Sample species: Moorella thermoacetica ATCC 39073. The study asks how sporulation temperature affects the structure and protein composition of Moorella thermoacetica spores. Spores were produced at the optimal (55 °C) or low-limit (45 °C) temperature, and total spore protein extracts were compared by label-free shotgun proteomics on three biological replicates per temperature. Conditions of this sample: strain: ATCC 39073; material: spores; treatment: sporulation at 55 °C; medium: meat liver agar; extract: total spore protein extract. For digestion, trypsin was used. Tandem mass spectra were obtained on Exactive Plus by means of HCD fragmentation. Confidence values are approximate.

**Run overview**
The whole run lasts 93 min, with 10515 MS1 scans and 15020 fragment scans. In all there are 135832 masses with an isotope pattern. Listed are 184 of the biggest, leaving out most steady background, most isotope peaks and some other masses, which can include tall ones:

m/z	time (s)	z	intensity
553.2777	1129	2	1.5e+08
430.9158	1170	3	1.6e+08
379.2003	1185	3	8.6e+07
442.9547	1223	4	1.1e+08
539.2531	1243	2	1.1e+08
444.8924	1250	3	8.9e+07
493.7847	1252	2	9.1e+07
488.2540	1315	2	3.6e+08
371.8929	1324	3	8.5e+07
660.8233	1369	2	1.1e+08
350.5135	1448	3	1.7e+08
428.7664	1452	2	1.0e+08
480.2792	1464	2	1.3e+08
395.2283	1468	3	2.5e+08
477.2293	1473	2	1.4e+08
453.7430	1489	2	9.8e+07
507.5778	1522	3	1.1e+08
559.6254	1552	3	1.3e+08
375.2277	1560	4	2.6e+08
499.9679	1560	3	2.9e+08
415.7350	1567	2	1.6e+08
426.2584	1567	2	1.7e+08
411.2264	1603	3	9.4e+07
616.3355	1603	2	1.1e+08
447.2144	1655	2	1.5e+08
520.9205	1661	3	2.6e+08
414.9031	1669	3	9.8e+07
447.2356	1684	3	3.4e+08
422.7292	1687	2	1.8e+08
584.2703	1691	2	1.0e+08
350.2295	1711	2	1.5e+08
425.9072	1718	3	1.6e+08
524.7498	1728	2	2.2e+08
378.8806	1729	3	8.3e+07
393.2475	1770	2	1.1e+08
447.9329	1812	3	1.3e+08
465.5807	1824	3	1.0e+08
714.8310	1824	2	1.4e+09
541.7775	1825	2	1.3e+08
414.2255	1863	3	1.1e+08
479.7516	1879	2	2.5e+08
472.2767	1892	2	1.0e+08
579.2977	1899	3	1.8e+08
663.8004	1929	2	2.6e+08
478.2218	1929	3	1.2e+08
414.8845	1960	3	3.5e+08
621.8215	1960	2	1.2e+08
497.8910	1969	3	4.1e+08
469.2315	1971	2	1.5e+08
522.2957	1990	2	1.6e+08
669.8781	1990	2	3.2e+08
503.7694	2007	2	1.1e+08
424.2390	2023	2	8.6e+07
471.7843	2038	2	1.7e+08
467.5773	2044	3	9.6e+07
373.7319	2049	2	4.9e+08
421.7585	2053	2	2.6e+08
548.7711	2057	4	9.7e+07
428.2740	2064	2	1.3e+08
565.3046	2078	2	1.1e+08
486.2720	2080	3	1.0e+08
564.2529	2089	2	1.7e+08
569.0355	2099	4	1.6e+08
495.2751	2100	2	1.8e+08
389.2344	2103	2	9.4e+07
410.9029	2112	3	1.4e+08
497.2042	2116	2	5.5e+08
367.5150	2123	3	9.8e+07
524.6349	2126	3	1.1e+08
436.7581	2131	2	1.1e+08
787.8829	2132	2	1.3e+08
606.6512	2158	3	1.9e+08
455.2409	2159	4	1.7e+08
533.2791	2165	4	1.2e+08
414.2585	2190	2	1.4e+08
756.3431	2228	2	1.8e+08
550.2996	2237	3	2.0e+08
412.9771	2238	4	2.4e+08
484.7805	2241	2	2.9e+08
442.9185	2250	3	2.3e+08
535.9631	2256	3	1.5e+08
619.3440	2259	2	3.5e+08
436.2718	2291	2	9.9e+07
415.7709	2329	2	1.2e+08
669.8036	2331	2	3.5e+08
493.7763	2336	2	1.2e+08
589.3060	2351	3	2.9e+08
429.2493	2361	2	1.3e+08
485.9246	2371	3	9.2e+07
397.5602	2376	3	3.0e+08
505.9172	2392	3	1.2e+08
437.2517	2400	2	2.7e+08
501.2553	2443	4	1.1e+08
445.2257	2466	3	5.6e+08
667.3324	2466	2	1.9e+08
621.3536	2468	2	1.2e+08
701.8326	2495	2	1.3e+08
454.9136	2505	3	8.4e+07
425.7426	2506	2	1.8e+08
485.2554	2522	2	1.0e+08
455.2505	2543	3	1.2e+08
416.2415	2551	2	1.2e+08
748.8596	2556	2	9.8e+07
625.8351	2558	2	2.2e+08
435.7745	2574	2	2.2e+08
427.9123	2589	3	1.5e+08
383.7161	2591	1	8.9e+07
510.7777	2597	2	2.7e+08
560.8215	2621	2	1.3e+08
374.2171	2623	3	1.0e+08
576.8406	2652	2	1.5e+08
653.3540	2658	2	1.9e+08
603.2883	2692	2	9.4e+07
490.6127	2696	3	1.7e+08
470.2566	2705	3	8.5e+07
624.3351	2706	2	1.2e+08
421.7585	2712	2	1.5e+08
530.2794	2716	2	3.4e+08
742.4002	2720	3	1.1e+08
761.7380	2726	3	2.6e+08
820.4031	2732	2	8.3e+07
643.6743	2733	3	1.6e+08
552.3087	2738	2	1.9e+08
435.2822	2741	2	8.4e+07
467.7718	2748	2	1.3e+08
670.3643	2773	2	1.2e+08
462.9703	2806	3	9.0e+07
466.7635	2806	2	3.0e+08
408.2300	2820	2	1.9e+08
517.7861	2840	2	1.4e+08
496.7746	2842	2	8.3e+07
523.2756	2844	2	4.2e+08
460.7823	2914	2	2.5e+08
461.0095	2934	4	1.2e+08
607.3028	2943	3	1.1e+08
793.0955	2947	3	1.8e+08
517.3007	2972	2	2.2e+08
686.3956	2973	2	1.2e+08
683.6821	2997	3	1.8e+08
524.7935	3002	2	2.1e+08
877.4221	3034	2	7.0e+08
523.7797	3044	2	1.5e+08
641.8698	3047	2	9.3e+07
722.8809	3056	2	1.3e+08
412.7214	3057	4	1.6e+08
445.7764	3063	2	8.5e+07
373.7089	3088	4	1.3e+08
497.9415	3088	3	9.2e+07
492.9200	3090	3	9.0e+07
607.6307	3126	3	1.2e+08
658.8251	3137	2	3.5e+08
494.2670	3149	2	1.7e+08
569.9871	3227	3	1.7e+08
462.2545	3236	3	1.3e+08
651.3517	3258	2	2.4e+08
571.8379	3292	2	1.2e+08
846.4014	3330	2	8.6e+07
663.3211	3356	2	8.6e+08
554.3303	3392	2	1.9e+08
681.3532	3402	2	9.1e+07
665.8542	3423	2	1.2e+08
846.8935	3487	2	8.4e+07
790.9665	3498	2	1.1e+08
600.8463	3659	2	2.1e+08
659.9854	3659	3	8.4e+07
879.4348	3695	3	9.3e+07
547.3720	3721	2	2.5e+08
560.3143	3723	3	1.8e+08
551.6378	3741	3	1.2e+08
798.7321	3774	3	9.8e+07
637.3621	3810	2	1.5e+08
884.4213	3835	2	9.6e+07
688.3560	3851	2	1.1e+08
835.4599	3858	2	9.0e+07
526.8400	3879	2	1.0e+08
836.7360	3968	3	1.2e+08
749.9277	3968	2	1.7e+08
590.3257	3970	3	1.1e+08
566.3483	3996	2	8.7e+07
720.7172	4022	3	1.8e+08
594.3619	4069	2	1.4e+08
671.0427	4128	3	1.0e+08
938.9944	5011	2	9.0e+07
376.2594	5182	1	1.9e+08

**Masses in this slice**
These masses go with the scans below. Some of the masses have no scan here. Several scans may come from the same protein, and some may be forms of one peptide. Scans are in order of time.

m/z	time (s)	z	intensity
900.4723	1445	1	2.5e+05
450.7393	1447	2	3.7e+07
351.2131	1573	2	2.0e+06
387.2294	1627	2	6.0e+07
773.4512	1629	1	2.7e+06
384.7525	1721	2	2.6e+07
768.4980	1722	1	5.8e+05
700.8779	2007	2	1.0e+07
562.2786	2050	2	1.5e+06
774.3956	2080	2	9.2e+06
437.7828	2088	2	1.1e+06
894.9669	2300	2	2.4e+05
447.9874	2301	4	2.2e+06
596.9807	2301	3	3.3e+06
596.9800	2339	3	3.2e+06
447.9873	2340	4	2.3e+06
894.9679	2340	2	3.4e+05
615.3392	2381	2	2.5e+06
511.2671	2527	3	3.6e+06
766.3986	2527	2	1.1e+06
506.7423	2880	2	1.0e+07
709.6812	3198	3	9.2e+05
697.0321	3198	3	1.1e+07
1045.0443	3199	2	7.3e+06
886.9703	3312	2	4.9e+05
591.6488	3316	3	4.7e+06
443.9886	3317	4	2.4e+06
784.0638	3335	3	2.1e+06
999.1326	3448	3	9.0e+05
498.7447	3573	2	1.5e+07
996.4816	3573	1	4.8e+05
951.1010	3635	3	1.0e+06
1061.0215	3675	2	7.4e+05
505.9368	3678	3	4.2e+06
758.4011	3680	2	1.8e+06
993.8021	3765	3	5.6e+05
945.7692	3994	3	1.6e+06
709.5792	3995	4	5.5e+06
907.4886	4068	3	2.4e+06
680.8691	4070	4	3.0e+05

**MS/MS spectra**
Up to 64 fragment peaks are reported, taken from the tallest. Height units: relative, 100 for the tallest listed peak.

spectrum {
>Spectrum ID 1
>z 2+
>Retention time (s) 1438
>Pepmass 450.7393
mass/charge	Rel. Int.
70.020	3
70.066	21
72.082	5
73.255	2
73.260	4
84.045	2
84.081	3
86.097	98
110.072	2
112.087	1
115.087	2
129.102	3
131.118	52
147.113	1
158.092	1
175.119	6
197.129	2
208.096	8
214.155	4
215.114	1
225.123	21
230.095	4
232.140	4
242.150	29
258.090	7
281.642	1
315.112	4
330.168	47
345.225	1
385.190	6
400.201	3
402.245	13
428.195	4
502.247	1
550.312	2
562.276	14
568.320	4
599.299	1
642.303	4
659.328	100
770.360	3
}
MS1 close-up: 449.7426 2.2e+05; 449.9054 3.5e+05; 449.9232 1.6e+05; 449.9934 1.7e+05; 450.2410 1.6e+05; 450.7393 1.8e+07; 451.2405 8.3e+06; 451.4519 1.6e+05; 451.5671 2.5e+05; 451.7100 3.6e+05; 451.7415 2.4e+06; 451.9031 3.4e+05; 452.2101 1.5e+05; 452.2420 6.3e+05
Proposed peptides:
- LQPC[Carbamidomethyl]GIGR [99%]
From: Phosphomethylpyrimidine synthase (thiC, Q2RIM5)
Assigned peaks:
175.119 y1+
232.140 y2+
345.225 y3+
402.245 y4+
562.276 y5+
281.642 y5++
659.328 y6+
330.168 y6++
242.150 b2+
158.092 y1-NH3+
215.114 y2-NH3+
642.303 y6-NH3+
770.360 y7-NH3+
225.123 b2-NH3+
214.155 a2+
230.095 PC[Carbamidomethyl]-CO internal
258.090 PC[Carbamidomethyl] internal
315.112 PC[Carbamidomethyl]G internal
428.195 PC[Carbamidomethyl]GI internal
70.066 immonium P
84.045 immonium Q-NH3
86.097 immonium L/I
112.087 immonium R-NH3

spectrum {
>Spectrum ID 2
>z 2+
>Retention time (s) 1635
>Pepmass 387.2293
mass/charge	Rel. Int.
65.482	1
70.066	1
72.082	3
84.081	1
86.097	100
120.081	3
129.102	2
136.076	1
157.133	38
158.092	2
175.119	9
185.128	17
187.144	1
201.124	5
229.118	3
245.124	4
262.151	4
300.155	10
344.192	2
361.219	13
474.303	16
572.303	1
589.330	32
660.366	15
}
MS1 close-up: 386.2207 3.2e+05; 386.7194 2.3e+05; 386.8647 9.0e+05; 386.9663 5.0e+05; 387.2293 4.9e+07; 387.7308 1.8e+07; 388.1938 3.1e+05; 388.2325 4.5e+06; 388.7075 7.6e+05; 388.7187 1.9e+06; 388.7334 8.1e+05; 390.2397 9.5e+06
Proposed peptides:
- LADIVSR [99%]
From: Phosphomethylpyrimidine synthase (thiC, Q2RIM5)
Assigned peaks:
175.119 y1+
262.151 y2+
361.219 y3+
474.303 y4+
589.330 y5+
660.366 y6+
185.128 b2+
300.155 b3+
158.092 y1-NH3+
245.124 y2-NH3+
344.192 y3-NH3+
572.303 y5-NH3+
157.133 a2+
201.124 DI-CO internal
229.118 DI internal
72.082 immonium V
86.097 immonium L/I

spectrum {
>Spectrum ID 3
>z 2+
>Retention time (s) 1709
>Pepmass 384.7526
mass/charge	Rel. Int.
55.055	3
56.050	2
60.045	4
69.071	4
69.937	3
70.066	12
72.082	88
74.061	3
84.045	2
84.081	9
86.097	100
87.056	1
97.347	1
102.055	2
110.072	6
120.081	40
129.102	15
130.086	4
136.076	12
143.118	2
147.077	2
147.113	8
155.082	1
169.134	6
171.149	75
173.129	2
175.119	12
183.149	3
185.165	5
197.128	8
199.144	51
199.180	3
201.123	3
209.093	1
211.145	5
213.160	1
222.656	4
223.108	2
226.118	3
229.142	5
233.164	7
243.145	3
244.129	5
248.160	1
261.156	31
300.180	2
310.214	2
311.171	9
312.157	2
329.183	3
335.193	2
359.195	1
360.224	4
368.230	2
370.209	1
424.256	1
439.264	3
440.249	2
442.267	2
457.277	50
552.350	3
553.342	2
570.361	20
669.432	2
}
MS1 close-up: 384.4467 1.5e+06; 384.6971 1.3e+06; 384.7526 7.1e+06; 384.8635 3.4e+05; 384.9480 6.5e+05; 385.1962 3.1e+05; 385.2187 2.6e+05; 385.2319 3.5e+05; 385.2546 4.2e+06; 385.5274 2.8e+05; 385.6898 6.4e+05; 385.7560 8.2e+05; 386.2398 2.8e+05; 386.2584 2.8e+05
Proposed peptides:
- VVIPVNK [99%]
From: Phosphomethylpyrimidine synthase (thiC, Q2RIM5)
Assigned peaks:
147.113 y1+
261.156 y2+
360.224 y3+
457.277 y4+
229.142 y4++
570.361 y5+
669.432 y6+
199.144 b2+
129.102 y1-H2O+
130.086 y1-NH3+
243.145 y2-H2O+
244.129 y2-NH3+
439.264 y4-H2O+
440.249 y4-NH3+
171.149 a2+
169.134 PV-CO internal
183.149 IP-CO internal
185.165 VI-CO internal
197.128 PV internal
211.145 IP internal
213.160 VI internal
310.214 VIP internal
311.171 PVN internal
424.256 IPVN internal
70.066 immonium P
72.082 immonium V
84.081 immonium K-NH3
86.097 immonium L/I
87.056 immonium N

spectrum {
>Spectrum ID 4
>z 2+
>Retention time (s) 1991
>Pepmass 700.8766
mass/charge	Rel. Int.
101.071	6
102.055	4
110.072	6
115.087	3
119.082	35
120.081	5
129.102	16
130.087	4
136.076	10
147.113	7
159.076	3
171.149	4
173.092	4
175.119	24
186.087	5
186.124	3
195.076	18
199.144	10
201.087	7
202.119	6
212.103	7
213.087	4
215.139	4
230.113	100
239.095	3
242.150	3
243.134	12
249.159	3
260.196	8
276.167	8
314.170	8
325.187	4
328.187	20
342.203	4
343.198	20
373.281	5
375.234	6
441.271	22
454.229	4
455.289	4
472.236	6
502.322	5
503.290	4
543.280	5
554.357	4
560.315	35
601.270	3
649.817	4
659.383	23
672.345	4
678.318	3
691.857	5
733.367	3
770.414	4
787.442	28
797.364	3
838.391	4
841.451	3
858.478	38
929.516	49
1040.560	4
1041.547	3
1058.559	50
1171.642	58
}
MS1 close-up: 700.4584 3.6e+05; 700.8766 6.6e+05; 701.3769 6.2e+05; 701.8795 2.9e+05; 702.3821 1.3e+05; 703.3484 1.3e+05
Proposed peptides:
- TQLEAAQVGQVTR [99%]
From: Phosphomethylpyrimidine synthase (thiC, Q2RIM5)
Assigned peaks:
175.119 y1+
276.167 y2+
375.234 y3+
503.290 y4+
560.315 y5+
659.383 y6+
787.442 y7+
858.478 y8+
929.516 y9+
1058.559 y10+
1171.642 y11+
230.113 b2+
343.198 b3+
472.236 b4+
543.280 b5+
770.414 y7-NH3+
212.103 b2-H2O+
213.087 b2-NH3+
325.187 b3-H2O+
454.229 b4-H2O+
202.119 a2+
173.092 EA-CO internal
186.087 GQ internal
201.087 EA internal
215.139 LE-CO internal
242.150 QL internal
243.134 LE internal
314.170 LEA internal
101.071 immonium Q
102.055 immonium E

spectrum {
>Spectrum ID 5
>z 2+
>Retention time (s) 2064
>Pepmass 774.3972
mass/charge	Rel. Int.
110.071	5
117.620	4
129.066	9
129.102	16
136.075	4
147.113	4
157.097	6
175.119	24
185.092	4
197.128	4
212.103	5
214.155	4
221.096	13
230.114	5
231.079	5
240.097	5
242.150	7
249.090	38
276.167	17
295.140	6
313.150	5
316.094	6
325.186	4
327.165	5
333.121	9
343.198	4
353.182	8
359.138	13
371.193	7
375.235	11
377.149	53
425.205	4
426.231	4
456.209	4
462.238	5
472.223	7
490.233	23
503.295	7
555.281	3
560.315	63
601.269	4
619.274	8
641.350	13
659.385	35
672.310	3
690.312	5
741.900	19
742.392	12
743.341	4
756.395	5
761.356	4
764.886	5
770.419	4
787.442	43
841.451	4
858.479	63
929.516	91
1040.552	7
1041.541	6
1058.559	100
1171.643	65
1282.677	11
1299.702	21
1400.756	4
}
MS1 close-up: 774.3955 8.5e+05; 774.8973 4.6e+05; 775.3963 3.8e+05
Against scan 4, this peptide measures about 147.04 Da heavier. Shared peaks include that scan's y4+, y5+, y6+, y7+, y8+, y9+, y10+ and y11+. Moved by the same mass: that scan's b2+ to 377.149 (b3+ here), b3+ to 490.233 (b4+ here), b4+ to 619.274 (b5+ here), b5+ to 690.312 (b6+ here).
Proposed peptides:
- M[Oxidation]TQLEAAQVGQVTR [99%]
From: Phosphomethylpyrimidine synthase (thiC, Q2RIM5)
Assigned peaks:
175.119 y1+
276.167 y2+
375.235 y3+
503.295 y4+
560.315 y5+
659.385 y6+
787.442 y7+
858.479 y8+
929.516 y9+
1058.559 y10+
1171.643 y11+
1299.702 y12+
1400.756 y13+
249.090 b2+
377.149 b3+
490.233 b4+
619.274 b5+
690.312 b6+
761.356 b7+
770.419 y7-NH3+
841.451 y8-NH3+
1040.552 y10-H2O+
1041.541 y10-NH3+
1282.677 y12-NH3+
641.350 y12-H2O++
185.092 b2-CH4SO+
231.079 b2-H2O+
313.150 b3-CH4SO+
359.138 b3-H2O+
426.231 b4-CH4SO+
472.223 b4-H2O+
555.281 b5-CH4SO+
601.269 b5-H2O+
743.341 b7-H2O+
221.096 a2+
462.238 a4+
742.392 precursor-CH4SO++
129.102 VG-CO internal
157.097 VG internal
212.103 TQ-H2O internal
214.155 QL-CO internal
230.114 TQ internal
242.150 QL internal
325.186 TQL-H2O internal
343.198 TQL internal
353.182 QLE-H2O internal
371.193 QLE internal

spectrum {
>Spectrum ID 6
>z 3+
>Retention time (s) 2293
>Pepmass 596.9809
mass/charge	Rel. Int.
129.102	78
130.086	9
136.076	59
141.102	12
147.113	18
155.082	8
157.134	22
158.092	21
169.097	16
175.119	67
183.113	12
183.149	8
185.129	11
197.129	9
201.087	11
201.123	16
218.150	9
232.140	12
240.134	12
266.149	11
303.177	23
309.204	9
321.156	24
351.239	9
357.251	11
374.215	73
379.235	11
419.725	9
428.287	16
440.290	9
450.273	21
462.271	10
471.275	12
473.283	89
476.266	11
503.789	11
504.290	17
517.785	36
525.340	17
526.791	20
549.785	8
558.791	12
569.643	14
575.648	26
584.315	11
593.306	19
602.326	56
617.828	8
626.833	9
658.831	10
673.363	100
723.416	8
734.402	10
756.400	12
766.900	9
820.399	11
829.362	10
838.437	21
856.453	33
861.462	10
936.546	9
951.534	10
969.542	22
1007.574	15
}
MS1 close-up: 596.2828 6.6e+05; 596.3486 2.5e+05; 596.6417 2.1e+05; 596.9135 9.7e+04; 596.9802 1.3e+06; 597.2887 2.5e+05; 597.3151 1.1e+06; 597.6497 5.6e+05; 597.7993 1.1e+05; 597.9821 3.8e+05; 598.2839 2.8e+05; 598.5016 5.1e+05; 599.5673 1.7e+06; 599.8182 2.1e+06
Proposed peptides:
- EKVRVEDLM[Oxidation]AEVAAGR [99%]
From: Phosphomethylpyrimidine synthase (thiC, Q2RIM5)
Assigned peaks:
175.119 y1+
232.140 y2+
303.177 y3+
374.215 y4+
473.283 y5+
602.326 y6+
673.363 y7+
820.399 y8+
856.453 b7+
969.542 b8+
558.791 b9++
658.831 b11++
158.092 y1-NH3+
584.315 y6-H2O+
756.400 y8-CH4SO+
240.134 b2-H2O+
723.416 b6-H2O+
838.437 b7-H2O+
419.725 b7-H2O++
951.534 b8-H2O+
476.266 b8-H2O++
549.785 b9-H2O++
575.648 precursor-CH4SO+++
201.087 AE internal

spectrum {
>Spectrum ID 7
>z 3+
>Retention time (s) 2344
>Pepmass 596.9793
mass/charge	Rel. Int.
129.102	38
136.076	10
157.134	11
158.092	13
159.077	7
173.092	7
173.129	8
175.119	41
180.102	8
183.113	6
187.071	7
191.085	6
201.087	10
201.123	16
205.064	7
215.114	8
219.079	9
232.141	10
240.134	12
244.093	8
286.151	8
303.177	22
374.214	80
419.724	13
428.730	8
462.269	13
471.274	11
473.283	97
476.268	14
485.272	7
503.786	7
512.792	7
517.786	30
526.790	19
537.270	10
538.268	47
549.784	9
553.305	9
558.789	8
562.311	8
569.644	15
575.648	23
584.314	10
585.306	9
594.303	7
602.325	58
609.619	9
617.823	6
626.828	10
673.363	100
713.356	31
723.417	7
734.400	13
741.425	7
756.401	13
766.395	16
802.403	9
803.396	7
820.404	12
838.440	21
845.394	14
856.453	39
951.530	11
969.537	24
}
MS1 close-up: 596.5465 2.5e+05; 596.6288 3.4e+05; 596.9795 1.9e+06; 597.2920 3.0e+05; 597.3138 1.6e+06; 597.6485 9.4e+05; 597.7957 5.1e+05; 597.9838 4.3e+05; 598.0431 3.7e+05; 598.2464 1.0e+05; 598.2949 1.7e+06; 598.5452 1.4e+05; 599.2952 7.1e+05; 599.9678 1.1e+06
Same precursor as scan 6. Shared peaks include scan 6's y1+, y2+, y3+, y4+, y5+, y6+, y7+ and y8+.
Proposed peptides:
- EKVRVEDLM[Oxidation]AEVAAGR [99%]
From: Phosphomethylpyrimidine synthase (thiC, Q2RIM5)
Assigned peaks:
175.119 y1+
232.141 y2+
303.177 y3+
374.214 y4+
473.283 y5+
602.325 y6+
673.363 y7+
820.404 y8+
766.395 y14++
741.425 b6+
856.453 b7+
428.730 b7++
969.537 b8+
485.272 b8++
558.789 b9++
594.303 b10++
158.092 y1-NH3+
215.114 y2-NH3+
286.151 y3-NH3+
584.314 y6-H2O+
756.401 y8-CH4SO+
734.400 y14-CH4SO++
240.134 b2-H2O+
723.417 b6-H2O+
838.440 b7-H2O+
419.724 b7-H2O++
951.530 b8-H2O+
476.268 b8-H2O++
549.784 b9-H2O++
575.648 precursor-CH4SO+++
173.092 AE-CO internal
191.085 M[Oxidation]A-CO internal
201.087 AE internal
219.079 M[Oxidation]A internal

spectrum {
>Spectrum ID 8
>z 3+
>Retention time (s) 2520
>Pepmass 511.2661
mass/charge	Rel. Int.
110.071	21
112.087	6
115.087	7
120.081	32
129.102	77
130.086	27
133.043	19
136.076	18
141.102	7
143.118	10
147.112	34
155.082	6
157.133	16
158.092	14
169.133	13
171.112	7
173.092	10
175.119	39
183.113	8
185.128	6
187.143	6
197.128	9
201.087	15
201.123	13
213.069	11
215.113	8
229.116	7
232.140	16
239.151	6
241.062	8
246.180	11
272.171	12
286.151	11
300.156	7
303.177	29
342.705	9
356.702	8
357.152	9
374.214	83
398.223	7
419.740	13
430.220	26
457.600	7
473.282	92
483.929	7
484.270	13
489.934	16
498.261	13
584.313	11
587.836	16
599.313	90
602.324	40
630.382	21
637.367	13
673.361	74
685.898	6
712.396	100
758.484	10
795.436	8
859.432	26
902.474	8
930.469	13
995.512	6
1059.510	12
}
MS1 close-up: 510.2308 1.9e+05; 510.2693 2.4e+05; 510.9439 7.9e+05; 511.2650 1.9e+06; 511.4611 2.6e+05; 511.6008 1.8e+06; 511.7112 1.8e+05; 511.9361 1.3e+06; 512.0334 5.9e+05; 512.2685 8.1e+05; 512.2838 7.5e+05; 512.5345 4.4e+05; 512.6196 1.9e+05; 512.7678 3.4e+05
Compared with scan 7, the neutral mass is about 257.14 Da lighter. Recurring here: scan 7's y1+, y2+, y3+, y4+, y5+, y6+ and y7+. Moved by the same mass, divided by the ion's charge: that scan's b7+ to 599.313 (b5+ here), b8+ to 712.396 (b6+ here), b8++ to 356.702 (b6++ here), b9++ to 430.220 (b7++ here).
Proposed peptides:
- VRVEDLM[Oxidation]AEVAAGR [99%]
From: Phosphomethylpyrimidine synthase (thiC, Q2RIM5)
Assigned peaks:
175.119 y1+
232.140 y2+
303.177 y3+
374.214 y4+
473.282 y5+
602.324 y6+
673.361 y7+
599.313 b5+
712.396 b6+
356.702 b6++
859.432 b7+
430.220 b7++
930.469 b8+
1059.510 b9+
158.092 y1-NH3+
215.113 y2-NH3+
286.151 y3-NH3+
584.313 y6-H2O+
239.151 b2-NH3+
120.081 b2-NH3++
795.436 b7-CH4SO+
995.512 b9-CH4SO+
902.474 a8+
489.934 precursor-CH4SO+++
143.118 VA-CO internal
171.112 VA internal
173.092 AE-CO internal
201.087 AE internal
201.123 VE-CO internal
229.116 VE internal
300.156 AEV internal
112.087 immonium R-NH3

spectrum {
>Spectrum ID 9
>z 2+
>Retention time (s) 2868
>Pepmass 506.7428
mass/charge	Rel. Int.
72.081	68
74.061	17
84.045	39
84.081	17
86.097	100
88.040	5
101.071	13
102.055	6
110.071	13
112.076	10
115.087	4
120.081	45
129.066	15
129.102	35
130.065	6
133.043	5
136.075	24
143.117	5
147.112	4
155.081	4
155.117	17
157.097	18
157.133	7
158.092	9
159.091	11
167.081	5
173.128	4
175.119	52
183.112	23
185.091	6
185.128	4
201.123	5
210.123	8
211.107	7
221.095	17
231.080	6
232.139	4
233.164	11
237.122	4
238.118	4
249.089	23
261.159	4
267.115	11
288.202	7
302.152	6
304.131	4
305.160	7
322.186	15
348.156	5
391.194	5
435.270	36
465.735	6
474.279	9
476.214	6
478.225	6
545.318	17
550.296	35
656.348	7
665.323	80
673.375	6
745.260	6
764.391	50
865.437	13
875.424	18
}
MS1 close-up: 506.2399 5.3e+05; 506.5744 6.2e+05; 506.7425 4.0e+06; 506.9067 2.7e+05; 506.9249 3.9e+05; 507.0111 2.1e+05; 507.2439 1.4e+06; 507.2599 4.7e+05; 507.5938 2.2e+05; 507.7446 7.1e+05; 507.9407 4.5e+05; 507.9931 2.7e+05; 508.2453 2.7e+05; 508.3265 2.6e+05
Proposed peptides:
- M[Oxidation]TVDDLFR [99%]
From: Phosphomethylpyrimidine synthase (thiC, Q2RIM5)
Assigned peaks:
175.119 y1+
322.186 y2+
435.270 y3+
550.296 y4+
665.323 y5+
764.391 y6+
865.437 y7+
249.089 b2+
348.156 b3+
158.092 y1-NH3+
305.160 y2-NH3+
185.091 b2-CH4SO+
231.080 b2-H2O+
221.095 a2+
173.128 TV-CO internal
183.112 TV-H2O internal
201.123 TV internal
233.164 LF-CO internal
261.159 LF internal
72.081 immonium V
74.061 immonium T
86.097 immonium L/I
88.040 immonium D
120.081 immonium F

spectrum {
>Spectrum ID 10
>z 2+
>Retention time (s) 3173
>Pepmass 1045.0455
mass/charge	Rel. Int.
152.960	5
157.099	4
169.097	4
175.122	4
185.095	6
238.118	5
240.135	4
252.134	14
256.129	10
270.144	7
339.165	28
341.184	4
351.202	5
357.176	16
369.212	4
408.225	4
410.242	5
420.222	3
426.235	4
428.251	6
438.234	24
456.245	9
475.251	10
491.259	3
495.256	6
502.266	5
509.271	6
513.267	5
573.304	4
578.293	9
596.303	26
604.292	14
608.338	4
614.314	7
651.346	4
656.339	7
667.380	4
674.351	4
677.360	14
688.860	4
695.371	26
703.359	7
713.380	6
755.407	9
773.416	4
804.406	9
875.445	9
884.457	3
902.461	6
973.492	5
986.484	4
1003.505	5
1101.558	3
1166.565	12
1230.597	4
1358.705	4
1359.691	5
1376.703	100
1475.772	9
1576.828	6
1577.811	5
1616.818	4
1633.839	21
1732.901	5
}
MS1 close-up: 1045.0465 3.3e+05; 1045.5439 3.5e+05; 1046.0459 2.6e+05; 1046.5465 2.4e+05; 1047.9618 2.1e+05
Proposed peptides:
- SPATVGTVPIYQATVEAQEK [99%]
From: Phosphomethylpyrimidine synthase (thiC, Q2RIM5)
Assigned peaks:
475.251 y4+
604.292 y5+
703.359 y6+
804.406 y7+
875.445 y8+
1003.505 y9+
1166.565 y10+
1376.703 y12+
688.860 y12++
1475.772 y13+
1576.828 y14+
1633.839 y15+
1732.901 y16+
185.095 b2+
256.129 b3+
357.176 b4+
456.245 b5+
513.267 b6+
614.314 b7+
713.380 b8+
986.484 y9-NH3+
1358.705 y12-H2O+
1359.691 y12-NH3+
1616.818 y15-NH3+
238.118 b3-H2O+
339.165 b4-H2O+
438.234 b5-H2O+
495.256 b6-H2O+
596.303 b7-H2O+
695.371 b8-H2O+
157.099 a2+
428.251 a5+
169.097 PA internal
252.134 PAT-H2O internal
270.144 PAT internal
369.212 PATV internal
426.235 PATVG internal
502.266 PIYQ internal
573.304 PIYQA internal
674.351 PIYQAT internal

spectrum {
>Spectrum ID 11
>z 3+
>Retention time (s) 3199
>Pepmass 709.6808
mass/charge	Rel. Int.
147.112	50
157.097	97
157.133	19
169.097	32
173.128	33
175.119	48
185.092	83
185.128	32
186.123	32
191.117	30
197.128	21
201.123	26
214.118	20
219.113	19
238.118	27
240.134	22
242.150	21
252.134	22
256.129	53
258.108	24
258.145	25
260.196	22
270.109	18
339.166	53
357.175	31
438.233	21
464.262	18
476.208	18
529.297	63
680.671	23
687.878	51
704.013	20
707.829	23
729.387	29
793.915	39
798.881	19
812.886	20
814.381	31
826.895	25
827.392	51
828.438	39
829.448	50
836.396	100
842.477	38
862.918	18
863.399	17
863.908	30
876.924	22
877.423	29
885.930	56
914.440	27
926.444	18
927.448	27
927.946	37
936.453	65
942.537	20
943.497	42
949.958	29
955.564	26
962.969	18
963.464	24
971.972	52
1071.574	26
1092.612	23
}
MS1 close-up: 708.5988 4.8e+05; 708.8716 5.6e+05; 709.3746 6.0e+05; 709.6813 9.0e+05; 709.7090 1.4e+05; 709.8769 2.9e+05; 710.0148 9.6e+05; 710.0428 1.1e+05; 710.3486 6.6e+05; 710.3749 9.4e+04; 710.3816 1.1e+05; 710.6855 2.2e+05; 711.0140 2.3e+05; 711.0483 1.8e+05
Proposed peptides:
- SPATVGTVPIYQATVEAQEK with a calcium ion in place of two protons (+37.947 Da) (unlocalised) [40%]
From: Phosphomethylpyrimidine synthase (thiC, Q2RIM5), if the peptide is right
Assigned peaks:
147.112 y1+
707.829 y12++
836.396 y15++
885.930 y16++
936.453 y17++
971.972 y18++
680.671 y19+++
185.092 b2+
256.129 b3+
357.175 b4+
258.145 y2-H2O+
798.881 y14-H2O++
827.392 y15-H2O++
876.924 y16-H2O++
877.423 y16-NH3++
927.448 y17-H2O++
927.946 y17-NH3++
962.969 y18-H2O++
963.464 y18-NH3++
238.118 b3-H2O+
339.166 b4-H2O+
438.233 b5-H2O+
157.097 a2+
169.097 PA internal
173.128 TV-CO internal
197.128 VP internal
201.123 TV internal
258.108 QE internal

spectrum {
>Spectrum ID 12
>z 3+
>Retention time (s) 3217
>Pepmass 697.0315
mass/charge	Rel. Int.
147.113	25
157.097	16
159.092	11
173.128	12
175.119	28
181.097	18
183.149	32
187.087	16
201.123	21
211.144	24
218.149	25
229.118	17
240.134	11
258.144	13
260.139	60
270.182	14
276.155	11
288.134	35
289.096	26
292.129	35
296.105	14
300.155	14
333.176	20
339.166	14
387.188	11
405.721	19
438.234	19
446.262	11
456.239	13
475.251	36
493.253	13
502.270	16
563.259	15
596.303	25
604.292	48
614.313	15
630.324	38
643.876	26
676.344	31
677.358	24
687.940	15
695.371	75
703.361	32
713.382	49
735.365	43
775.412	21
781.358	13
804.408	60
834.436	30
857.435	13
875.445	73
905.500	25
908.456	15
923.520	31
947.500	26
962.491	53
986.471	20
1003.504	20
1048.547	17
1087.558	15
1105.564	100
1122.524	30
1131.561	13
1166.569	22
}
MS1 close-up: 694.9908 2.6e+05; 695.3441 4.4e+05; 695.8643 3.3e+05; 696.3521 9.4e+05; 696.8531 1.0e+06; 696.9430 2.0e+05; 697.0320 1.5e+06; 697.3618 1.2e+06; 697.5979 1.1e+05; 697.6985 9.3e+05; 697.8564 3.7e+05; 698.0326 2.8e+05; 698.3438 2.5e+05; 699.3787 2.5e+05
The same neutral mass as scan 10, in a different charge state. The peaks in common include that scan's b8+, y4+, y5+, y6+, y7+, y8+, y9+ and y10+.
Proposed peptides:
- SPATVGTVPIYQATVEAQEK [99%]
From: Phosphomethylpyrimidine synthase (thiC, Q2RIM5)
Assigned peaks:
147.113 y1+
276.155 y2+
475.251 y4+
604.292 y5+
703.361 y6+
804.408 y7+
875.445 y8+
1003.504 y9+
1166.569 y10+
614.313 b7+
713.382 b8+
923.520 b10+
258.144 y2-H2O+
387.188 y3-NH3+
857.435 y8-H2O+
986.471 y9-NH3+
493.253 y9-H2O++
339.166 b4-H2O+
596.303 b7-H2O+
695.371 b8-H2O+
905.500 b10-H2O+
157.097 a2+
173.128 TV-CO internal
183.149 PI-CO internal
201.123 TV internal
211.144 PI internal
229.118 VE internal
292.129 YQ internal
300.155 VEA internal

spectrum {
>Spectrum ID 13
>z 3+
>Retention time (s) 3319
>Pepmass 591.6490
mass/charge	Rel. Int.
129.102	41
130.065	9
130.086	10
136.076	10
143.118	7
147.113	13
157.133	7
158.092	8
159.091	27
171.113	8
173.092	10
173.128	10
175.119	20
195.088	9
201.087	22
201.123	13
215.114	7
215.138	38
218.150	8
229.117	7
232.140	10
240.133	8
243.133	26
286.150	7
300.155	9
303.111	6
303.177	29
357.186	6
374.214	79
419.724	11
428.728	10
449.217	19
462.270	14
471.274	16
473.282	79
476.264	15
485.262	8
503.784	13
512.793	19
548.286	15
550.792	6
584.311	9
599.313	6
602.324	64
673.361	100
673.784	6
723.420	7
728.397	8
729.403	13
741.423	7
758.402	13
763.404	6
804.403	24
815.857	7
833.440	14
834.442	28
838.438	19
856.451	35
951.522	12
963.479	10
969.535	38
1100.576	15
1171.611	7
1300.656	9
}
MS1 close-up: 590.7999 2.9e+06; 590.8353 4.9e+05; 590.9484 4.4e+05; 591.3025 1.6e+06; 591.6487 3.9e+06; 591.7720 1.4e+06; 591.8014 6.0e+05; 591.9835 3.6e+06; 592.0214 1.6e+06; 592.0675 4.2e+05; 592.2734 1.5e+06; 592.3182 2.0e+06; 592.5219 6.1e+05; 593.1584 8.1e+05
Compared with scan 7, the neutral mass is about 15.99 Da lighter. Shared peaks include that scan's b8+, y1+, y2+, y3+, y4+, y5+, y6+ and y7+. Shifted by that mass, divided by the ion's charge: that scan's b9++ to 550.792, y8+ to 804.403, y14++ to 758.402.
Proposed peptides:
- EKVRVEDLMAEVAAGR [99%]
From: Phosphomethylpyrimidine synthase (thiC, Q2RIM5)
Assigned peaks:
175.119 y1+
232.140 y2+
303.177 y3+
374.214 y4+
473.282 y5+
602.324 y6+
673.361 y7+
804.403 y8+
758.402 y14++
741.423 b6+
856.451 b7+
428.728 b7++
969.535 b8+
1100.576 b9+
550.792 b9++
1171.611 b10+
1300.656 b11+
158.092 y1-NH3+
215.114 y2-NH3+
286.150 y3-NH3+
357.186 y4-NH3+
584.311 y6-H2O+
240.133 b2-H2O+
723.420 b6-H2O+
838.438 b7-H2O+
419.724 b7-H2O++
951.522 b8-H2O+
476.264 b8-H2O++
143.118 VA-CO internal
171.113 VA internal
173.092 AE-CO internal
201.087 AE internal
201.123 VE-CO internal
229.117 VE internal
300.155 AEV internal

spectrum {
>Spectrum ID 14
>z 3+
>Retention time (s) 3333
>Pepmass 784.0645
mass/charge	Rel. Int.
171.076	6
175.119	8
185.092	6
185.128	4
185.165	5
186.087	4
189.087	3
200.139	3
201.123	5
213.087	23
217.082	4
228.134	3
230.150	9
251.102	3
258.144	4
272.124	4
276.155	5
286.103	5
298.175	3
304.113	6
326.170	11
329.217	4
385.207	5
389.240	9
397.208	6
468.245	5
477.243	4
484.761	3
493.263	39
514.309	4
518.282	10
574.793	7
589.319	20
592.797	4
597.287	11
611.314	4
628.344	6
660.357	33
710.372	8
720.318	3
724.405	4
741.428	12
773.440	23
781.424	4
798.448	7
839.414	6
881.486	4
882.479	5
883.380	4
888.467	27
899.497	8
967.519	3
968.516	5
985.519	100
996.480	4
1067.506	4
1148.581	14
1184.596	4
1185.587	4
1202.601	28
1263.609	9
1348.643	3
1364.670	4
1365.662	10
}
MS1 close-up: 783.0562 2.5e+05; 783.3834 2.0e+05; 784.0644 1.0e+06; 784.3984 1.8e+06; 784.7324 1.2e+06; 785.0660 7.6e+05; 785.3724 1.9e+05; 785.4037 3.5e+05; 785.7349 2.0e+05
Proposed peptides:
- TKVNANLGTSTDYPDIAAELEK [99%]
From: Phosphomethylpyrimidine synthase (thiC, Q2RIM5)
Assigned peaks:
276.155 y2+
389.240 y3+
518.282 y4+
589.319 y5+
660.357 y6+
773.440 y7+
888.467 y8+
985.519 y9+
493.263 y9++
1148.581 y10+
574.793 y10++
1263.609 y11+
1364.670 y12+
230.150 b2+
329.217 b3+
628.344 b6+
741.428 b7+
798.448 b8+
899.497 b9+
1202.601 b12+
1365.662 b13+
258.144 y2-H2O+
611.314 b6-NH3+
724.405 b7-NH3+
781.424 b8-NH3+
881.486 b9-H2O+
968.516 b10-H2O+
484.761 b10-H2O++
1184.596 b12-H2O+
592.797 b12-H2O++
1348.643 b13-NH3+
171.076 TS-H2O internal
185.092 PD-CO internal
185.128 IA internal
186.087 NA internal
189.087 TS internal
200.139 NL-CO internal
213.087 PD internal
217.082 TD internal
228.134 NL internal
272.124 AAE internal
286.103 STD-H2O internal
304.113 STD internal
326.170 PDI internal
385.207 IAAE internal
397.208 PDIA internal
468.245 PDIAA internal
597.287 PDIAAE internal

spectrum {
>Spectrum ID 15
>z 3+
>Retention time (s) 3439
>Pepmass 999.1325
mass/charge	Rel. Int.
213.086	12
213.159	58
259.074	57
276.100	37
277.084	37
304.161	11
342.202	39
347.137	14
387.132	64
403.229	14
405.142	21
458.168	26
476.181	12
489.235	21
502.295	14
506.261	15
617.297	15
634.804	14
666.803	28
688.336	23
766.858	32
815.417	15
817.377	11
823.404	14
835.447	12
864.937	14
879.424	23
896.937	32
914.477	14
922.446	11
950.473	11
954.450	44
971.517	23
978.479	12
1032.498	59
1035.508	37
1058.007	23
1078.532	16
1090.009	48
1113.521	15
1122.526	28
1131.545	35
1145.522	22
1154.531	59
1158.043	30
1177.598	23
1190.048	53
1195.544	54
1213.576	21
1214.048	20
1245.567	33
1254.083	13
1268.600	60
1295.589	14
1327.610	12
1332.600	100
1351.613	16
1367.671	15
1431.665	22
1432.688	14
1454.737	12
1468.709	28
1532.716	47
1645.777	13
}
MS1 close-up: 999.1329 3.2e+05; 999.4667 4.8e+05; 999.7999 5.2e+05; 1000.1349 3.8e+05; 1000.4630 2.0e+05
Proposed peptides:
- VIEM[Oxidation]QAEDGVDFITVHC[Carbamidomethyl]GVTM[Oxidation]EVVER [99%]
From: Phosphomethylpyrimidine synthase (thiC, Q2RIM5)
Assigned peaks:
304.161 y2+
403.229 y3+
502.295 y4+
879.424 y7+
978.479 y8+
1035.508 y9+
1195.544 y10+
1332.600 y11+
666.803 y11++
1431.665 y12+
1532.716 y13+
766.858 y13++
823.404 y14++
896.937 y15++
954.450 y16++
1032.498 y18++
1090.009 y19++
1154.531 y20++
1190.048 y21++
1254.083 y22++
1327.610 y23++
213.159 b2+
342.202 b3+
489.235 b4+
617.297 b5+
688.336 b6+
817.377 b7+
971.517 y9-CH4SO+
1131.545 y10-CH4SO+
1268.600 y11-CH4SO+
634.804 y11-CH4SO++
1367.671 y12-CH4SO+
1468.709 y13-CH4SO+
864.937 y15-CH4SO++
922.446 y16-CH4SO++
1058.007 y19-CH4SO++
1122.526 y20-CH4SO++
1145.522 y20-H2O++
1158.043 y21-CH4SO++
1245.567 y22-NH3++
1295.589 y23-CH4SO++
259.074 EM[Oxidation]-H2O internal
276.100 M[Oxidation]Q internal
277.084 EM[Oxidation] internal
347.137 M[Oxidation]QA internal
387.132 EM[Oxidation]Q-H2O internal
405.142 EM[Oxidation]Q internal
476.181 EM[Oxidation]QA internal

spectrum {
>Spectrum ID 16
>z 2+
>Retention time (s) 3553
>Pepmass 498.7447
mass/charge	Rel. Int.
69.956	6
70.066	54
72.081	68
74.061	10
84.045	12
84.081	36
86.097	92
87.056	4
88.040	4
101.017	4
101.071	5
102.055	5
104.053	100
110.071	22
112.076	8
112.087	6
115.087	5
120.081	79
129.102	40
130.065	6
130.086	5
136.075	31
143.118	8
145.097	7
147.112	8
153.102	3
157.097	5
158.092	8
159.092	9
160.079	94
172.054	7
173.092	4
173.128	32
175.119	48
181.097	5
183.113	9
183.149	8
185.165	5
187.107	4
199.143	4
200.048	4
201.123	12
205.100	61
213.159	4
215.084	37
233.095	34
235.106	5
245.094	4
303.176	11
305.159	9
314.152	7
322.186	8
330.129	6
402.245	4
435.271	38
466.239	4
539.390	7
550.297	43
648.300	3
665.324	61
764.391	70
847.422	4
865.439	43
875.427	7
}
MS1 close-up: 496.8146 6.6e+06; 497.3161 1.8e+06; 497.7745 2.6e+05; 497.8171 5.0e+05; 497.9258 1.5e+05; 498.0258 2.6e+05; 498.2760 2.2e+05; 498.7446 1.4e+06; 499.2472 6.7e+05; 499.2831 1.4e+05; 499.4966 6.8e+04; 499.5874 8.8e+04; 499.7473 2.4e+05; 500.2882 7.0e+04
Compared with scan 9, this peptide measures about 16.00 Da lighter. Recurring here: that scan's y1+, y2+, y3+, y4+, y5+, y6+ and y7+. Moved by the same mass: scan 9's b2+ to 233.095.
Proposed peptides:
- MTVDDLFR [99%]
From: Phosphomethylpyrimidine synthase (thiC, Q2RIM5)
Assigned peaks:
175.119 y1+
322.186 y2+
435.271 y3+
550.297 y4+
665.324 y5+
764.391 y6+
865.439 y7+
233.095 b2+
158.092 y1-NH3+
305.159 y2-NH3+
648.300 y5-NH3+
847.422 y7-H2O+
215.084 b2-H2O+
314.152 b3-H2O+
205.100 a2+
173.128 TV-CO internal
183.113 TV-H2O internal
201.123 TV internal
330.129 VDD internal
72.081 immonium V
74.061 immonium T
86.097 immonium L/I
88.040 immonium D
104.053 immonium M
112.087 immonium R-NH3
120.081 immonium F

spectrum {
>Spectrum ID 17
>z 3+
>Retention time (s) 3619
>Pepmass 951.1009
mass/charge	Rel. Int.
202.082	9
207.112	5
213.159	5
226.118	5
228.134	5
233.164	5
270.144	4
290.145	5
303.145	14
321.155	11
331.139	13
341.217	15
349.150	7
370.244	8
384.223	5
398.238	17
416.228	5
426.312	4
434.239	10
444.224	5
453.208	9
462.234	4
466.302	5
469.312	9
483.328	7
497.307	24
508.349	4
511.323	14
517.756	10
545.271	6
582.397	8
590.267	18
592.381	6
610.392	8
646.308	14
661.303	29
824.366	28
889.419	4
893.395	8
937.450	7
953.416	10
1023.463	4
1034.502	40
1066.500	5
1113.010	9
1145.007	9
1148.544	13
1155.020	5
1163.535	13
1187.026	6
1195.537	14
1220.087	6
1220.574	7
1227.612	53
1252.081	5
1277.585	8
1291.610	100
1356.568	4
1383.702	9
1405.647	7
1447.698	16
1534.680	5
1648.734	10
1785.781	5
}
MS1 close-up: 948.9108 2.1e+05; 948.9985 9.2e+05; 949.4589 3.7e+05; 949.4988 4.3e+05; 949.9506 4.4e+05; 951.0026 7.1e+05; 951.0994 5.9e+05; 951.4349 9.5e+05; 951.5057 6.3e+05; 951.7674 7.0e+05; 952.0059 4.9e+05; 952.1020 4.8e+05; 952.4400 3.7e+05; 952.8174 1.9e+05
Proposed peptides:
- GGSFLTGWM[Oxidation]LHNEQENPLYAHYDR [99%]
From: Phosphomethylpyrimidine synthase (thiC, Q2RIM5)
Assigned peaks:
290.145 y2+
453.208 y3+
590.267 y4+
661.303 y5+
824.366 y6+
937.450 y7+
1034.502 y8+
517.756 y8++
1148.544 y9+
1277.585 y10+
1405.647 y11+
1534.680 y12+
1648.734 y13+
1785.781 y14+
893.395 y14++
1023.463 y16++
1145.007 y18++
1195.537 y19++
1252.081 y20++
202.082 b3+
349.150 b4+
462.234 b5+
953.416 b9+
1066.500 b10+
1113.010 y18-CH4SO++
1163.535 y19-CH4SO++
1187.026 y19-NH3++
331.139 b4-H2O+
444.224 b5-H2O+
545.271 b6-H2O+
889.419 b9-CH4SO+
321.155 a4+
434.239 a5+

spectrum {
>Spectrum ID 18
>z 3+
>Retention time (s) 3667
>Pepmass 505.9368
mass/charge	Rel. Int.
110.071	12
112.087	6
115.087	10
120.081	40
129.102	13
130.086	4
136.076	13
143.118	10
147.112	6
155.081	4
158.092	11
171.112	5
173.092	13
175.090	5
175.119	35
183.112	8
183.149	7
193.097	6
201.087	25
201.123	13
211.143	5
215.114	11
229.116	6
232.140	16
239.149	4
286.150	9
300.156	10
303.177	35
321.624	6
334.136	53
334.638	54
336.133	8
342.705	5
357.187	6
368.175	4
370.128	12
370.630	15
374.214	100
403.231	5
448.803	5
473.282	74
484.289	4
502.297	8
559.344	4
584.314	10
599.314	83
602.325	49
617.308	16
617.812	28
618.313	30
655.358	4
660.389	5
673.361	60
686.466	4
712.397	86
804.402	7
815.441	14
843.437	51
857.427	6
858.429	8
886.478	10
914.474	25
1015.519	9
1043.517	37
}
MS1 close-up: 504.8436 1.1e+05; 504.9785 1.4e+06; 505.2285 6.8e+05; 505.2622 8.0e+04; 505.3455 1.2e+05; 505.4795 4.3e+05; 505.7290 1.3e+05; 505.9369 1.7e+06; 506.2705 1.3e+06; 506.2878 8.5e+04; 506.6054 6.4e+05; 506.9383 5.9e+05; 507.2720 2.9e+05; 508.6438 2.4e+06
Compared with scan 8, the neutral mass is about 15.99 Da lighter. The peaks in common include scan 8's b6+, y1+, y2+, y3+, y4+, y5+, y6+ and y7+. Moved by the same mass: that scan's b7+ to 843.437, b8+ to 914.474, b9+ to 1043.517.
Proposed peptides:
- VRVEDLMAEVAAGR [99%]
From: Phosphomethylpyrimidine synthase (thiC, Q2RIM5)
Assigned peaks:
175.119 y1+
232.140 y2+
303.177 y3+
374.214 y4+
473.282 y5+
602.325 y6+
673.361 y7+
804.402 y8+
484.289 b4+
599.314 b5+
712.397 b6+
843.437 b7+
914.474 b8+
1043.517 b9+
158.092 y1-NH3+
215.114 y2-NH3+
286.150 y3-NH3+
357.187 y4-NH3+
584.314 y6-H2O+
239.149 b2-NH3+
120.081 b2-NH3++
815.441 a7+
886.478 a8+
1015.519 a9+
143.118 VA-CO internal
171.112 VA internal
173.092 AE-CO internal
201.087 AE internal
201.123 VE-CO internal
229.116 VE internal
300.156 AEV internal
112.087 immonium R-NH3

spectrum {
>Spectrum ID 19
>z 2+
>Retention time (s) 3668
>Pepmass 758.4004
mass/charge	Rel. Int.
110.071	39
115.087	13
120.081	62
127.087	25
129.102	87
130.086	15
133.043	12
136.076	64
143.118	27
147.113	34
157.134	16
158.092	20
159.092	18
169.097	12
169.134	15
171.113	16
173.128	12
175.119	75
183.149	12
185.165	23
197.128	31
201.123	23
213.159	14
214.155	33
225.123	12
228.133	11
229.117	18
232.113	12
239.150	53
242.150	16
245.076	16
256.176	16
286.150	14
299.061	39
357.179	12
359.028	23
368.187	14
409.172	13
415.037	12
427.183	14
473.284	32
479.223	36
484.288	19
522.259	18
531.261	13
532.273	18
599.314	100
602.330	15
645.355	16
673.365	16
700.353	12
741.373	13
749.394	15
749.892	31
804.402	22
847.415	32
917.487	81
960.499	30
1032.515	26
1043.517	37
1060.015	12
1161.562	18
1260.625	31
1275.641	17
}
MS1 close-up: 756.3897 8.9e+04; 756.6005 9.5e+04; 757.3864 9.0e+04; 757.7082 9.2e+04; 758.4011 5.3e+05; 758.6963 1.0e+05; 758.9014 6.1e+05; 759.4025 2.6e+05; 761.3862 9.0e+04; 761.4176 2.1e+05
The same neutral mass as scan 18, at another charge and at about the same time. The peaks in common include that scan's b4+, b5+, b9+, y1+, y5+, y6+, y7+ and y8+.
Proposed peptides:
- VRVEDLMAEVAAGR [99%]
From: Phosphomethylpyrimidine synthase (thiC, Q2RIM5)
Assigned peaks:
175.119 y1+
473.284 y5+
602.330 y6+
673.365 y7+
804.402 y8+
917.487 y9+
1032.515 y10+
1161.562 y11+
1260.625 y12+
256.176 b2+
484.288 b4+
599.314 b5+
1043.517 b9+
522.259 b9++
158.092 y1-NH3+
286.150 y3-NH3+
700.353 y13-NH3++
239.150 b2-NH3+
749.394 precursor-H2O++
749.892 precursor-NH3++
242.150 VAA internal

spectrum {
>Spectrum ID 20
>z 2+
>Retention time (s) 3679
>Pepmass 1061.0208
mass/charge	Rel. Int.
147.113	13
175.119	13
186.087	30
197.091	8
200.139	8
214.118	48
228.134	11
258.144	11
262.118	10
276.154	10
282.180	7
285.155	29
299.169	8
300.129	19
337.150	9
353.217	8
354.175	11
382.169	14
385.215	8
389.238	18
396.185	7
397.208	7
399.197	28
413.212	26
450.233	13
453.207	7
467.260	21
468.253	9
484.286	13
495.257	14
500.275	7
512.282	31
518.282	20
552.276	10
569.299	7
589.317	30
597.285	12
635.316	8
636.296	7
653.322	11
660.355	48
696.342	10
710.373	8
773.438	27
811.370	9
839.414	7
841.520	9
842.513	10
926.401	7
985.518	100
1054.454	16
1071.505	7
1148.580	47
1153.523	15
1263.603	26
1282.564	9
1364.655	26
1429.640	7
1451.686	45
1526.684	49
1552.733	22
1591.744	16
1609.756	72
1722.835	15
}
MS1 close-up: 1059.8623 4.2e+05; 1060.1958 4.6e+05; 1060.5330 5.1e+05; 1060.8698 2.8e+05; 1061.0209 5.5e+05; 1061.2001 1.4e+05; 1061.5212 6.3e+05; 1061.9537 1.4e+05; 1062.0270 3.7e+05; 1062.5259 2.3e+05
Relative to scan 14, the neutral mass is about 229.14 Da lighter. Shared peaks include that scan's y4+, y5+, y6+, y7+, y9+, y10+, y11+ and y12+. Shifted by that mass: scan 14's b6+ to 399.197 (b4+ here), b7+ to 512.282 (b5+ here), b8+ to 569.299 (b6+ here).
Proposed peptides:
- VNANLGTSTDYPDIAAELEK [99%]
From: Phosphomethylpyrimidine synthase (thiC, Q2RIM5)
Assigned peaks:
147.113 y1+
276.154 y2+
389.238 y3+
518.282 y4+
589.317 y5+
660.355 y6+
773.438 y7+
985.518 y9+
1148.580 y10+
1263.603 y11+
1364.655 y12+
1451.686 y13+
1552.733 y14+
1609.756 y15+
1722.835 y16+
214.118 b2+
285.155 b3+
399.197 b4+
512.282 b5+
569.299 b6+
258.144 y2-H2O+
500.275 y4-H2O+
1591.744 y15-H2O+
197.091 b2-NH3+
382.169 b4-NH3+
495.257 b5-NH3+
552.276 b6-NH3+
653.322 b7-NH3+
484.286 a5+
186.087 NA internal
200.139 NL-CO internal
228.134 NL internal
299.169 ANL internal
300.129 NAN internal
397.208 PDIA internal
413.212 NANL internal
597.285 PDIAAE internal

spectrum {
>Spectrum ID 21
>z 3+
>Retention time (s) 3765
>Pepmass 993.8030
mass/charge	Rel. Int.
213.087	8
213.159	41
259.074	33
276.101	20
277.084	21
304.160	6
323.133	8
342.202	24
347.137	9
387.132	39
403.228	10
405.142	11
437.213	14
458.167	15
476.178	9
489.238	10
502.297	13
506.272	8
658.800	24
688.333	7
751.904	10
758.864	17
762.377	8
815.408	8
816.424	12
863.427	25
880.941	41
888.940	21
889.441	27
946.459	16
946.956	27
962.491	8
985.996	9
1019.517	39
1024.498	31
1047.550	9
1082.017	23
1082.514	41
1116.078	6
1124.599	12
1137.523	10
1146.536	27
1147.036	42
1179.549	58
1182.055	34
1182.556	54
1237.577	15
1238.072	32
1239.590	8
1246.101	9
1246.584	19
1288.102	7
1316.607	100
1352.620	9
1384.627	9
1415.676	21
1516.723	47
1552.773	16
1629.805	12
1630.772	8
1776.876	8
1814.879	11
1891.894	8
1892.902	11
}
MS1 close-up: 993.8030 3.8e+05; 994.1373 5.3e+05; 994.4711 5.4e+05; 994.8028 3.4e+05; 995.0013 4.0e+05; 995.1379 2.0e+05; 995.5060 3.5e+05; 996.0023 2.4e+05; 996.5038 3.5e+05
Compared with scan 15, this peptide measures about 15.99 Da lighter. The peaks in common include that scan's b2+, b3+, b4+, b6+, y2+, y3+ and y4+. Moved by the same mass: that scan's y7+ to 863.427, y8+ to 962.491, y9+ to 1019.517, y10+ to 1179.549, y11+ to 1316.607.
Proposed peptides:
- VIEM[Oxidation]QAEDGVDFITVHC[Carbamidomethyl]GVTMEVVER [99%]
From: Phosphomethylpyrimidine synthase (thiC, Q2RIM5)
Assigned peaks:
304.160 y2+
403.228 y3+
502.297 y4+
762.377 y6+
863.427 y7+
962.491 y8+
1019.517 y9+
1179.549 y10+
1316.607 y11+
1415.676 y12+
1516.723 y13+
758.864 y13++
1629.805 y14+
815.408 y14++
1776.876 y15+
888.940 y15++
1891.894 y16+
946.459 y16++
1024.498 y18++
1082.017 y19++
1146.536 y20++
1182.055 y21++
213.159 b2+
342.202 b3+
489.238 b4+
688.333 b6+
1137.523 y20-H2O++
1237.577 y22-NH3++
259.074 EM[Oxidation]-H2O internal
276.101 M[Oxidation]Q internal
277.084 EM[Oxidation] internal
347.137 M[Oxidation]QA internal
387.132 EM[Oxidation]Q-H2O internal
405.142 EM[Oxidation]Q internal
476.178 EM[Oxidation]QA internal
889.441 y15++ isotope
946.956 y16++ isotope
1082.514 y19++ isotope
1147.036 y20++ isotope
1182.556 y21++ isotope
1238.072 y22-NH3++ isotope
1892.902 y16+ isotope

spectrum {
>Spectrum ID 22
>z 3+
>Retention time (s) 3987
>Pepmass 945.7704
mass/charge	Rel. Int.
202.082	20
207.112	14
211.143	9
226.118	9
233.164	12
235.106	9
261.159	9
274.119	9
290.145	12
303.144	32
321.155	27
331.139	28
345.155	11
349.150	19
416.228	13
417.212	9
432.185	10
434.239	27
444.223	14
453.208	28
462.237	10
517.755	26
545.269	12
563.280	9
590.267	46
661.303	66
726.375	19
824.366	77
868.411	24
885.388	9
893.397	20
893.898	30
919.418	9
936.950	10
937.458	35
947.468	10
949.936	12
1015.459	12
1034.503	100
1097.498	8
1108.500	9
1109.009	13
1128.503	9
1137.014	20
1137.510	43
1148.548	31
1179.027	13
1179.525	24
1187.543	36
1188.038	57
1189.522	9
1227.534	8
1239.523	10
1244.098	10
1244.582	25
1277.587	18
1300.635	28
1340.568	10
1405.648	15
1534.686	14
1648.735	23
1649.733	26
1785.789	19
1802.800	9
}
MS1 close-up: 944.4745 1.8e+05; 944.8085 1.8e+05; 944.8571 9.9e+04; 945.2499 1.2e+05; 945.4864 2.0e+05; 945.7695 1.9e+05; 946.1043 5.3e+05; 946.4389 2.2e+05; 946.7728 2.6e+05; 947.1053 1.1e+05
Against scan 17, the neutral mass is about 15.99 Da lighter. Shared peaks include that scan's y8++, y9+, y10+, y11+, y12+, y13+, y14+ and y14++. Shifted by that mass, divided by the ion's charge: that scan's y16++ to 1015.459, y18++ to 1137.014.
Proposed peptides:
- GGSFLTGWMLHNEQENPLYAHYDR [99%]
From: Phosphomethylpyrimidine synthase (thiC, Q2RIM5)
Assigned peaks:
290.145 y2+
453.208 y3+
590.267 y4+
661.303 y5+
824.366 y6+
937.458 y7+
1034.503 y8+
517.755 y8++
1148.548 y9+
1277.587 y10+
1405.648 y11+
1534.686 y12+
1648.735 y13+
1785.789 y14+
893.397 y14++
1015.459 y16++
1108.500 y17++
1137.014 y18++
202.082 b3+
349.150 b4+
462.237 b5+
563.280 b6+
1128.503 y18-NH3++
1179.027 y19-NH3++
331.139 b4-H2O+
444.223 b5-H2O+
545.269 b6-H2O+
919.418 b9-H2O+
321.155 a4+
434.239 a5+
207.112 SF-CO internal
211.143 PL internal
233.164 FL-CO internal
235.106 SF internal
261.159 FL internal
345.155 TGW internal
893.898 y14++ isotope
1109.009 y17++ isotope
1137.510 y18++ isotope
1179.525 y19-NH3++ isotope
1649.733 y13+ isotope

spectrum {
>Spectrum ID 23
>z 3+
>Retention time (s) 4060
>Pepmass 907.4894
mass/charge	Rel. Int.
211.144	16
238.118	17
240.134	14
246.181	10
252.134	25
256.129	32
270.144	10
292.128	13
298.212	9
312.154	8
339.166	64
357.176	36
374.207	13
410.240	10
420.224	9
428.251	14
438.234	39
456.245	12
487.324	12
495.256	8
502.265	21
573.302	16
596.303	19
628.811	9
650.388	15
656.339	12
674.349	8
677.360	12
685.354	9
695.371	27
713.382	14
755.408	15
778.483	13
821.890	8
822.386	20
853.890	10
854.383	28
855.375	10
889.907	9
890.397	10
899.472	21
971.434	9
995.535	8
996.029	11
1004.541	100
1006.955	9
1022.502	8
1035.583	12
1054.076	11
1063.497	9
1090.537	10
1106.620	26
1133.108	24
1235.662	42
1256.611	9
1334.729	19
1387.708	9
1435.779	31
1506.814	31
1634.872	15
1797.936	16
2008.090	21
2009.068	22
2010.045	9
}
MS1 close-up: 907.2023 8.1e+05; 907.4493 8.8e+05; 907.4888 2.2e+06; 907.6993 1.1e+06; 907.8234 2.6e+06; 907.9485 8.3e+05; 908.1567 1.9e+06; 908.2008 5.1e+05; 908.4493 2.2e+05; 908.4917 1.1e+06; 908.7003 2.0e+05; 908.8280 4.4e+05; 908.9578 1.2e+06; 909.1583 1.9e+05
Relative to scan 10, this peptide measures about 631.37 Da heavier. Recurring here: that scan's b3+, b4+, b5+ and b8+. Moved by the same mass: that scan's y4+ to 1106.620 (y10+ here), y5+ to 1235.662 (y11+ here), y6+ to 1334.729 (y12+ here), y7+ to 1435.779 (y13+ here), y8+ to 1506.814 (y14+ here).
Proposed peptides:
- SPATVGTVPIYQATVEAQEKYGALVK [99%]
From: Phosphomethylpyrimidine synthase (thiC, Q2RIM5)
Assigned peaks:
246.181 y2+
487.324 y5+
650.388 y6+
778.483 y7+
1035.583 y9+
1106.620 y10+
1235.662 y11+
1334.729 y12+
1435.779 y13+
1506.814 y14+
1634.872 y15+
1797.936 y16+
899.472 y16++
2008.090 y18+
1004.541 y18++
1054.076 y19++
1133.108 y21++
256.129 b3+
357.176 b4+
456.245 b5+
713.382 b8+
995.535 y18-H2O++
996.029 y18-NH3++
238.118 b3-H2O+
339.166 b4-H2O+
438.234 b5-H2O+
495.256 b6-H2O+
596.303 b7-H2O+
695.371 b8-H2O+
428.251 a5+
211.144 PI internal
252.134 PAT-H2O internal
270.144 PAT internal
292.128 YQ internal
374.207 PIY internal
420.224 KYGA internal
502.265 PIYQ internal
573.302 PIYQA internal
674.349 PIYQAT internal

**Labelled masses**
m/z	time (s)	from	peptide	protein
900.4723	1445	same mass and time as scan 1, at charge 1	LQPC[Carbamidomethyl]GIGR	thiC
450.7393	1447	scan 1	LQPC[Carbamidomethyl]GIGR	thiC
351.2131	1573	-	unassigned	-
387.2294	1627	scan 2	LADIVSR	thiC
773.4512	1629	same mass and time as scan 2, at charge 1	LADIVSR	thiC
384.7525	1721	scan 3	VVIPVNK	thiC
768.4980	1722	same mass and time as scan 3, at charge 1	VVIPVNK	thiC
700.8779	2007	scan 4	TQLEAAQVGQVTR	thiC
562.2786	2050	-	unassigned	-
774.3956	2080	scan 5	M[Oxidation]TQLEAAQVGQVTR	thiC
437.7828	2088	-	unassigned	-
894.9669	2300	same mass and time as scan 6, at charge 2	EKVRVEDLM[Oxidation]AEVAAGR	thiC
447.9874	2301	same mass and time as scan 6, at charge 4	EKVRVEDLM[Oxidation]AEVAAGR	thiC
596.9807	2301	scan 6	EKVRVEDLM[Oxidation]AEVAAGR	thiC
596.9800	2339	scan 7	EKVRVEDLM[Oxidation]AEVAAGR	thiC
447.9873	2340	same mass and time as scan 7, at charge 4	EKVRVEDLM[Oxidation]AEVAAGR	thiC
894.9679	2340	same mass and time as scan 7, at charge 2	EKVRVEDLM[Oxidation]AEVAAGR	thiC
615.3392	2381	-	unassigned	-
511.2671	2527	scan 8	VRVEDLM[Oxidation]AEVAAGR	thiC
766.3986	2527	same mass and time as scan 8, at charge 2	VRVEDLM[Oxidation]AEVAAGR	thiC
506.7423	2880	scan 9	M[Oxidation]TVDDLFR	thiC
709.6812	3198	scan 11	SPATVGTVPIYQATVEAQEK + a calcium ion in place of two protons (+37.947 Da) (site open) (only a guess)	thiC, if the peptide is right
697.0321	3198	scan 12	SPATVGTVPIYQATVEAQEK	thiC
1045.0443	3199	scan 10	SPATVGTVPIYQATVEAQEK	thiC
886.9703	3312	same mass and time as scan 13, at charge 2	EKVRVEDLMAEVAAGR	thiC
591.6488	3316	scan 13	EKVRVEDLMAEVAAGR	thiC
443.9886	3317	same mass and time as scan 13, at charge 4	EKVRVEDLMAEVAAGR	thiC
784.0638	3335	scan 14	TKVNANLGTSTDYPDIAAELEK	thiC
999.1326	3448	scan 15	VIEM[Oxidation]QAEDGVDFITVHC[Carbamidomethyl]GVTM[Oxidation]EVVER	thiC
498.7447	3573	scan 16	MTVDDLFR	thiC
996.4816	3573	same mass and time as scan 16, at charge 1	MTVDDLFR	thiC
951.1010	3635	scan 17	GGSFLTGWM[Oxidation]LHNEQENPLYAHYDR	thiC
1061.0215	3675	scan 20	VNANLGTSTDYPDIAAELEK	thiC
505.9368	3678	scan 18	VRVEDLMAEVAAGR	thiC
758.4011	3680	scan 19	VRVEDLMAEVAAGR	thiC
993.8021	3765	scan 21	VIEM[Oxidation]QAEDGVDFITVHC[Carbamidomethyl]GVTMEVVER	thiC
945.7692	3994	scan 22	GGSFLTGWMLHNEQENPLYAHYDR	thiC
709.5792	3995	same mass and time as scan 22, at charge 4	GGSFLTGWMLHNEQENPLYAHYDR	thiC
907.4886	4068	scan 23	SPATVGTVPIYQATVEAQEKYGALVK	thiC
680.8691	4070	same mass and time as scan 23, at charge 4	SPATVGTVPIYQATVEAQEKYGALVK	thiC

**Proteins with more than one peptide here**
- Scans 1, 2, 3, 4, 5, 6, 7, 8, 9, 10, 12, 13, 14, 15, 16, 17, 18, 19, 20, 21, 22 and 23: 14 peptides of Phosphomethylpyrimidine synthase (thiC, Q2RIM5). These scans cover residues 1-14, 23-45, 50-57, 61-82, 114-173 and 180-210 of its 432 residues. Scan 11 may belong here too.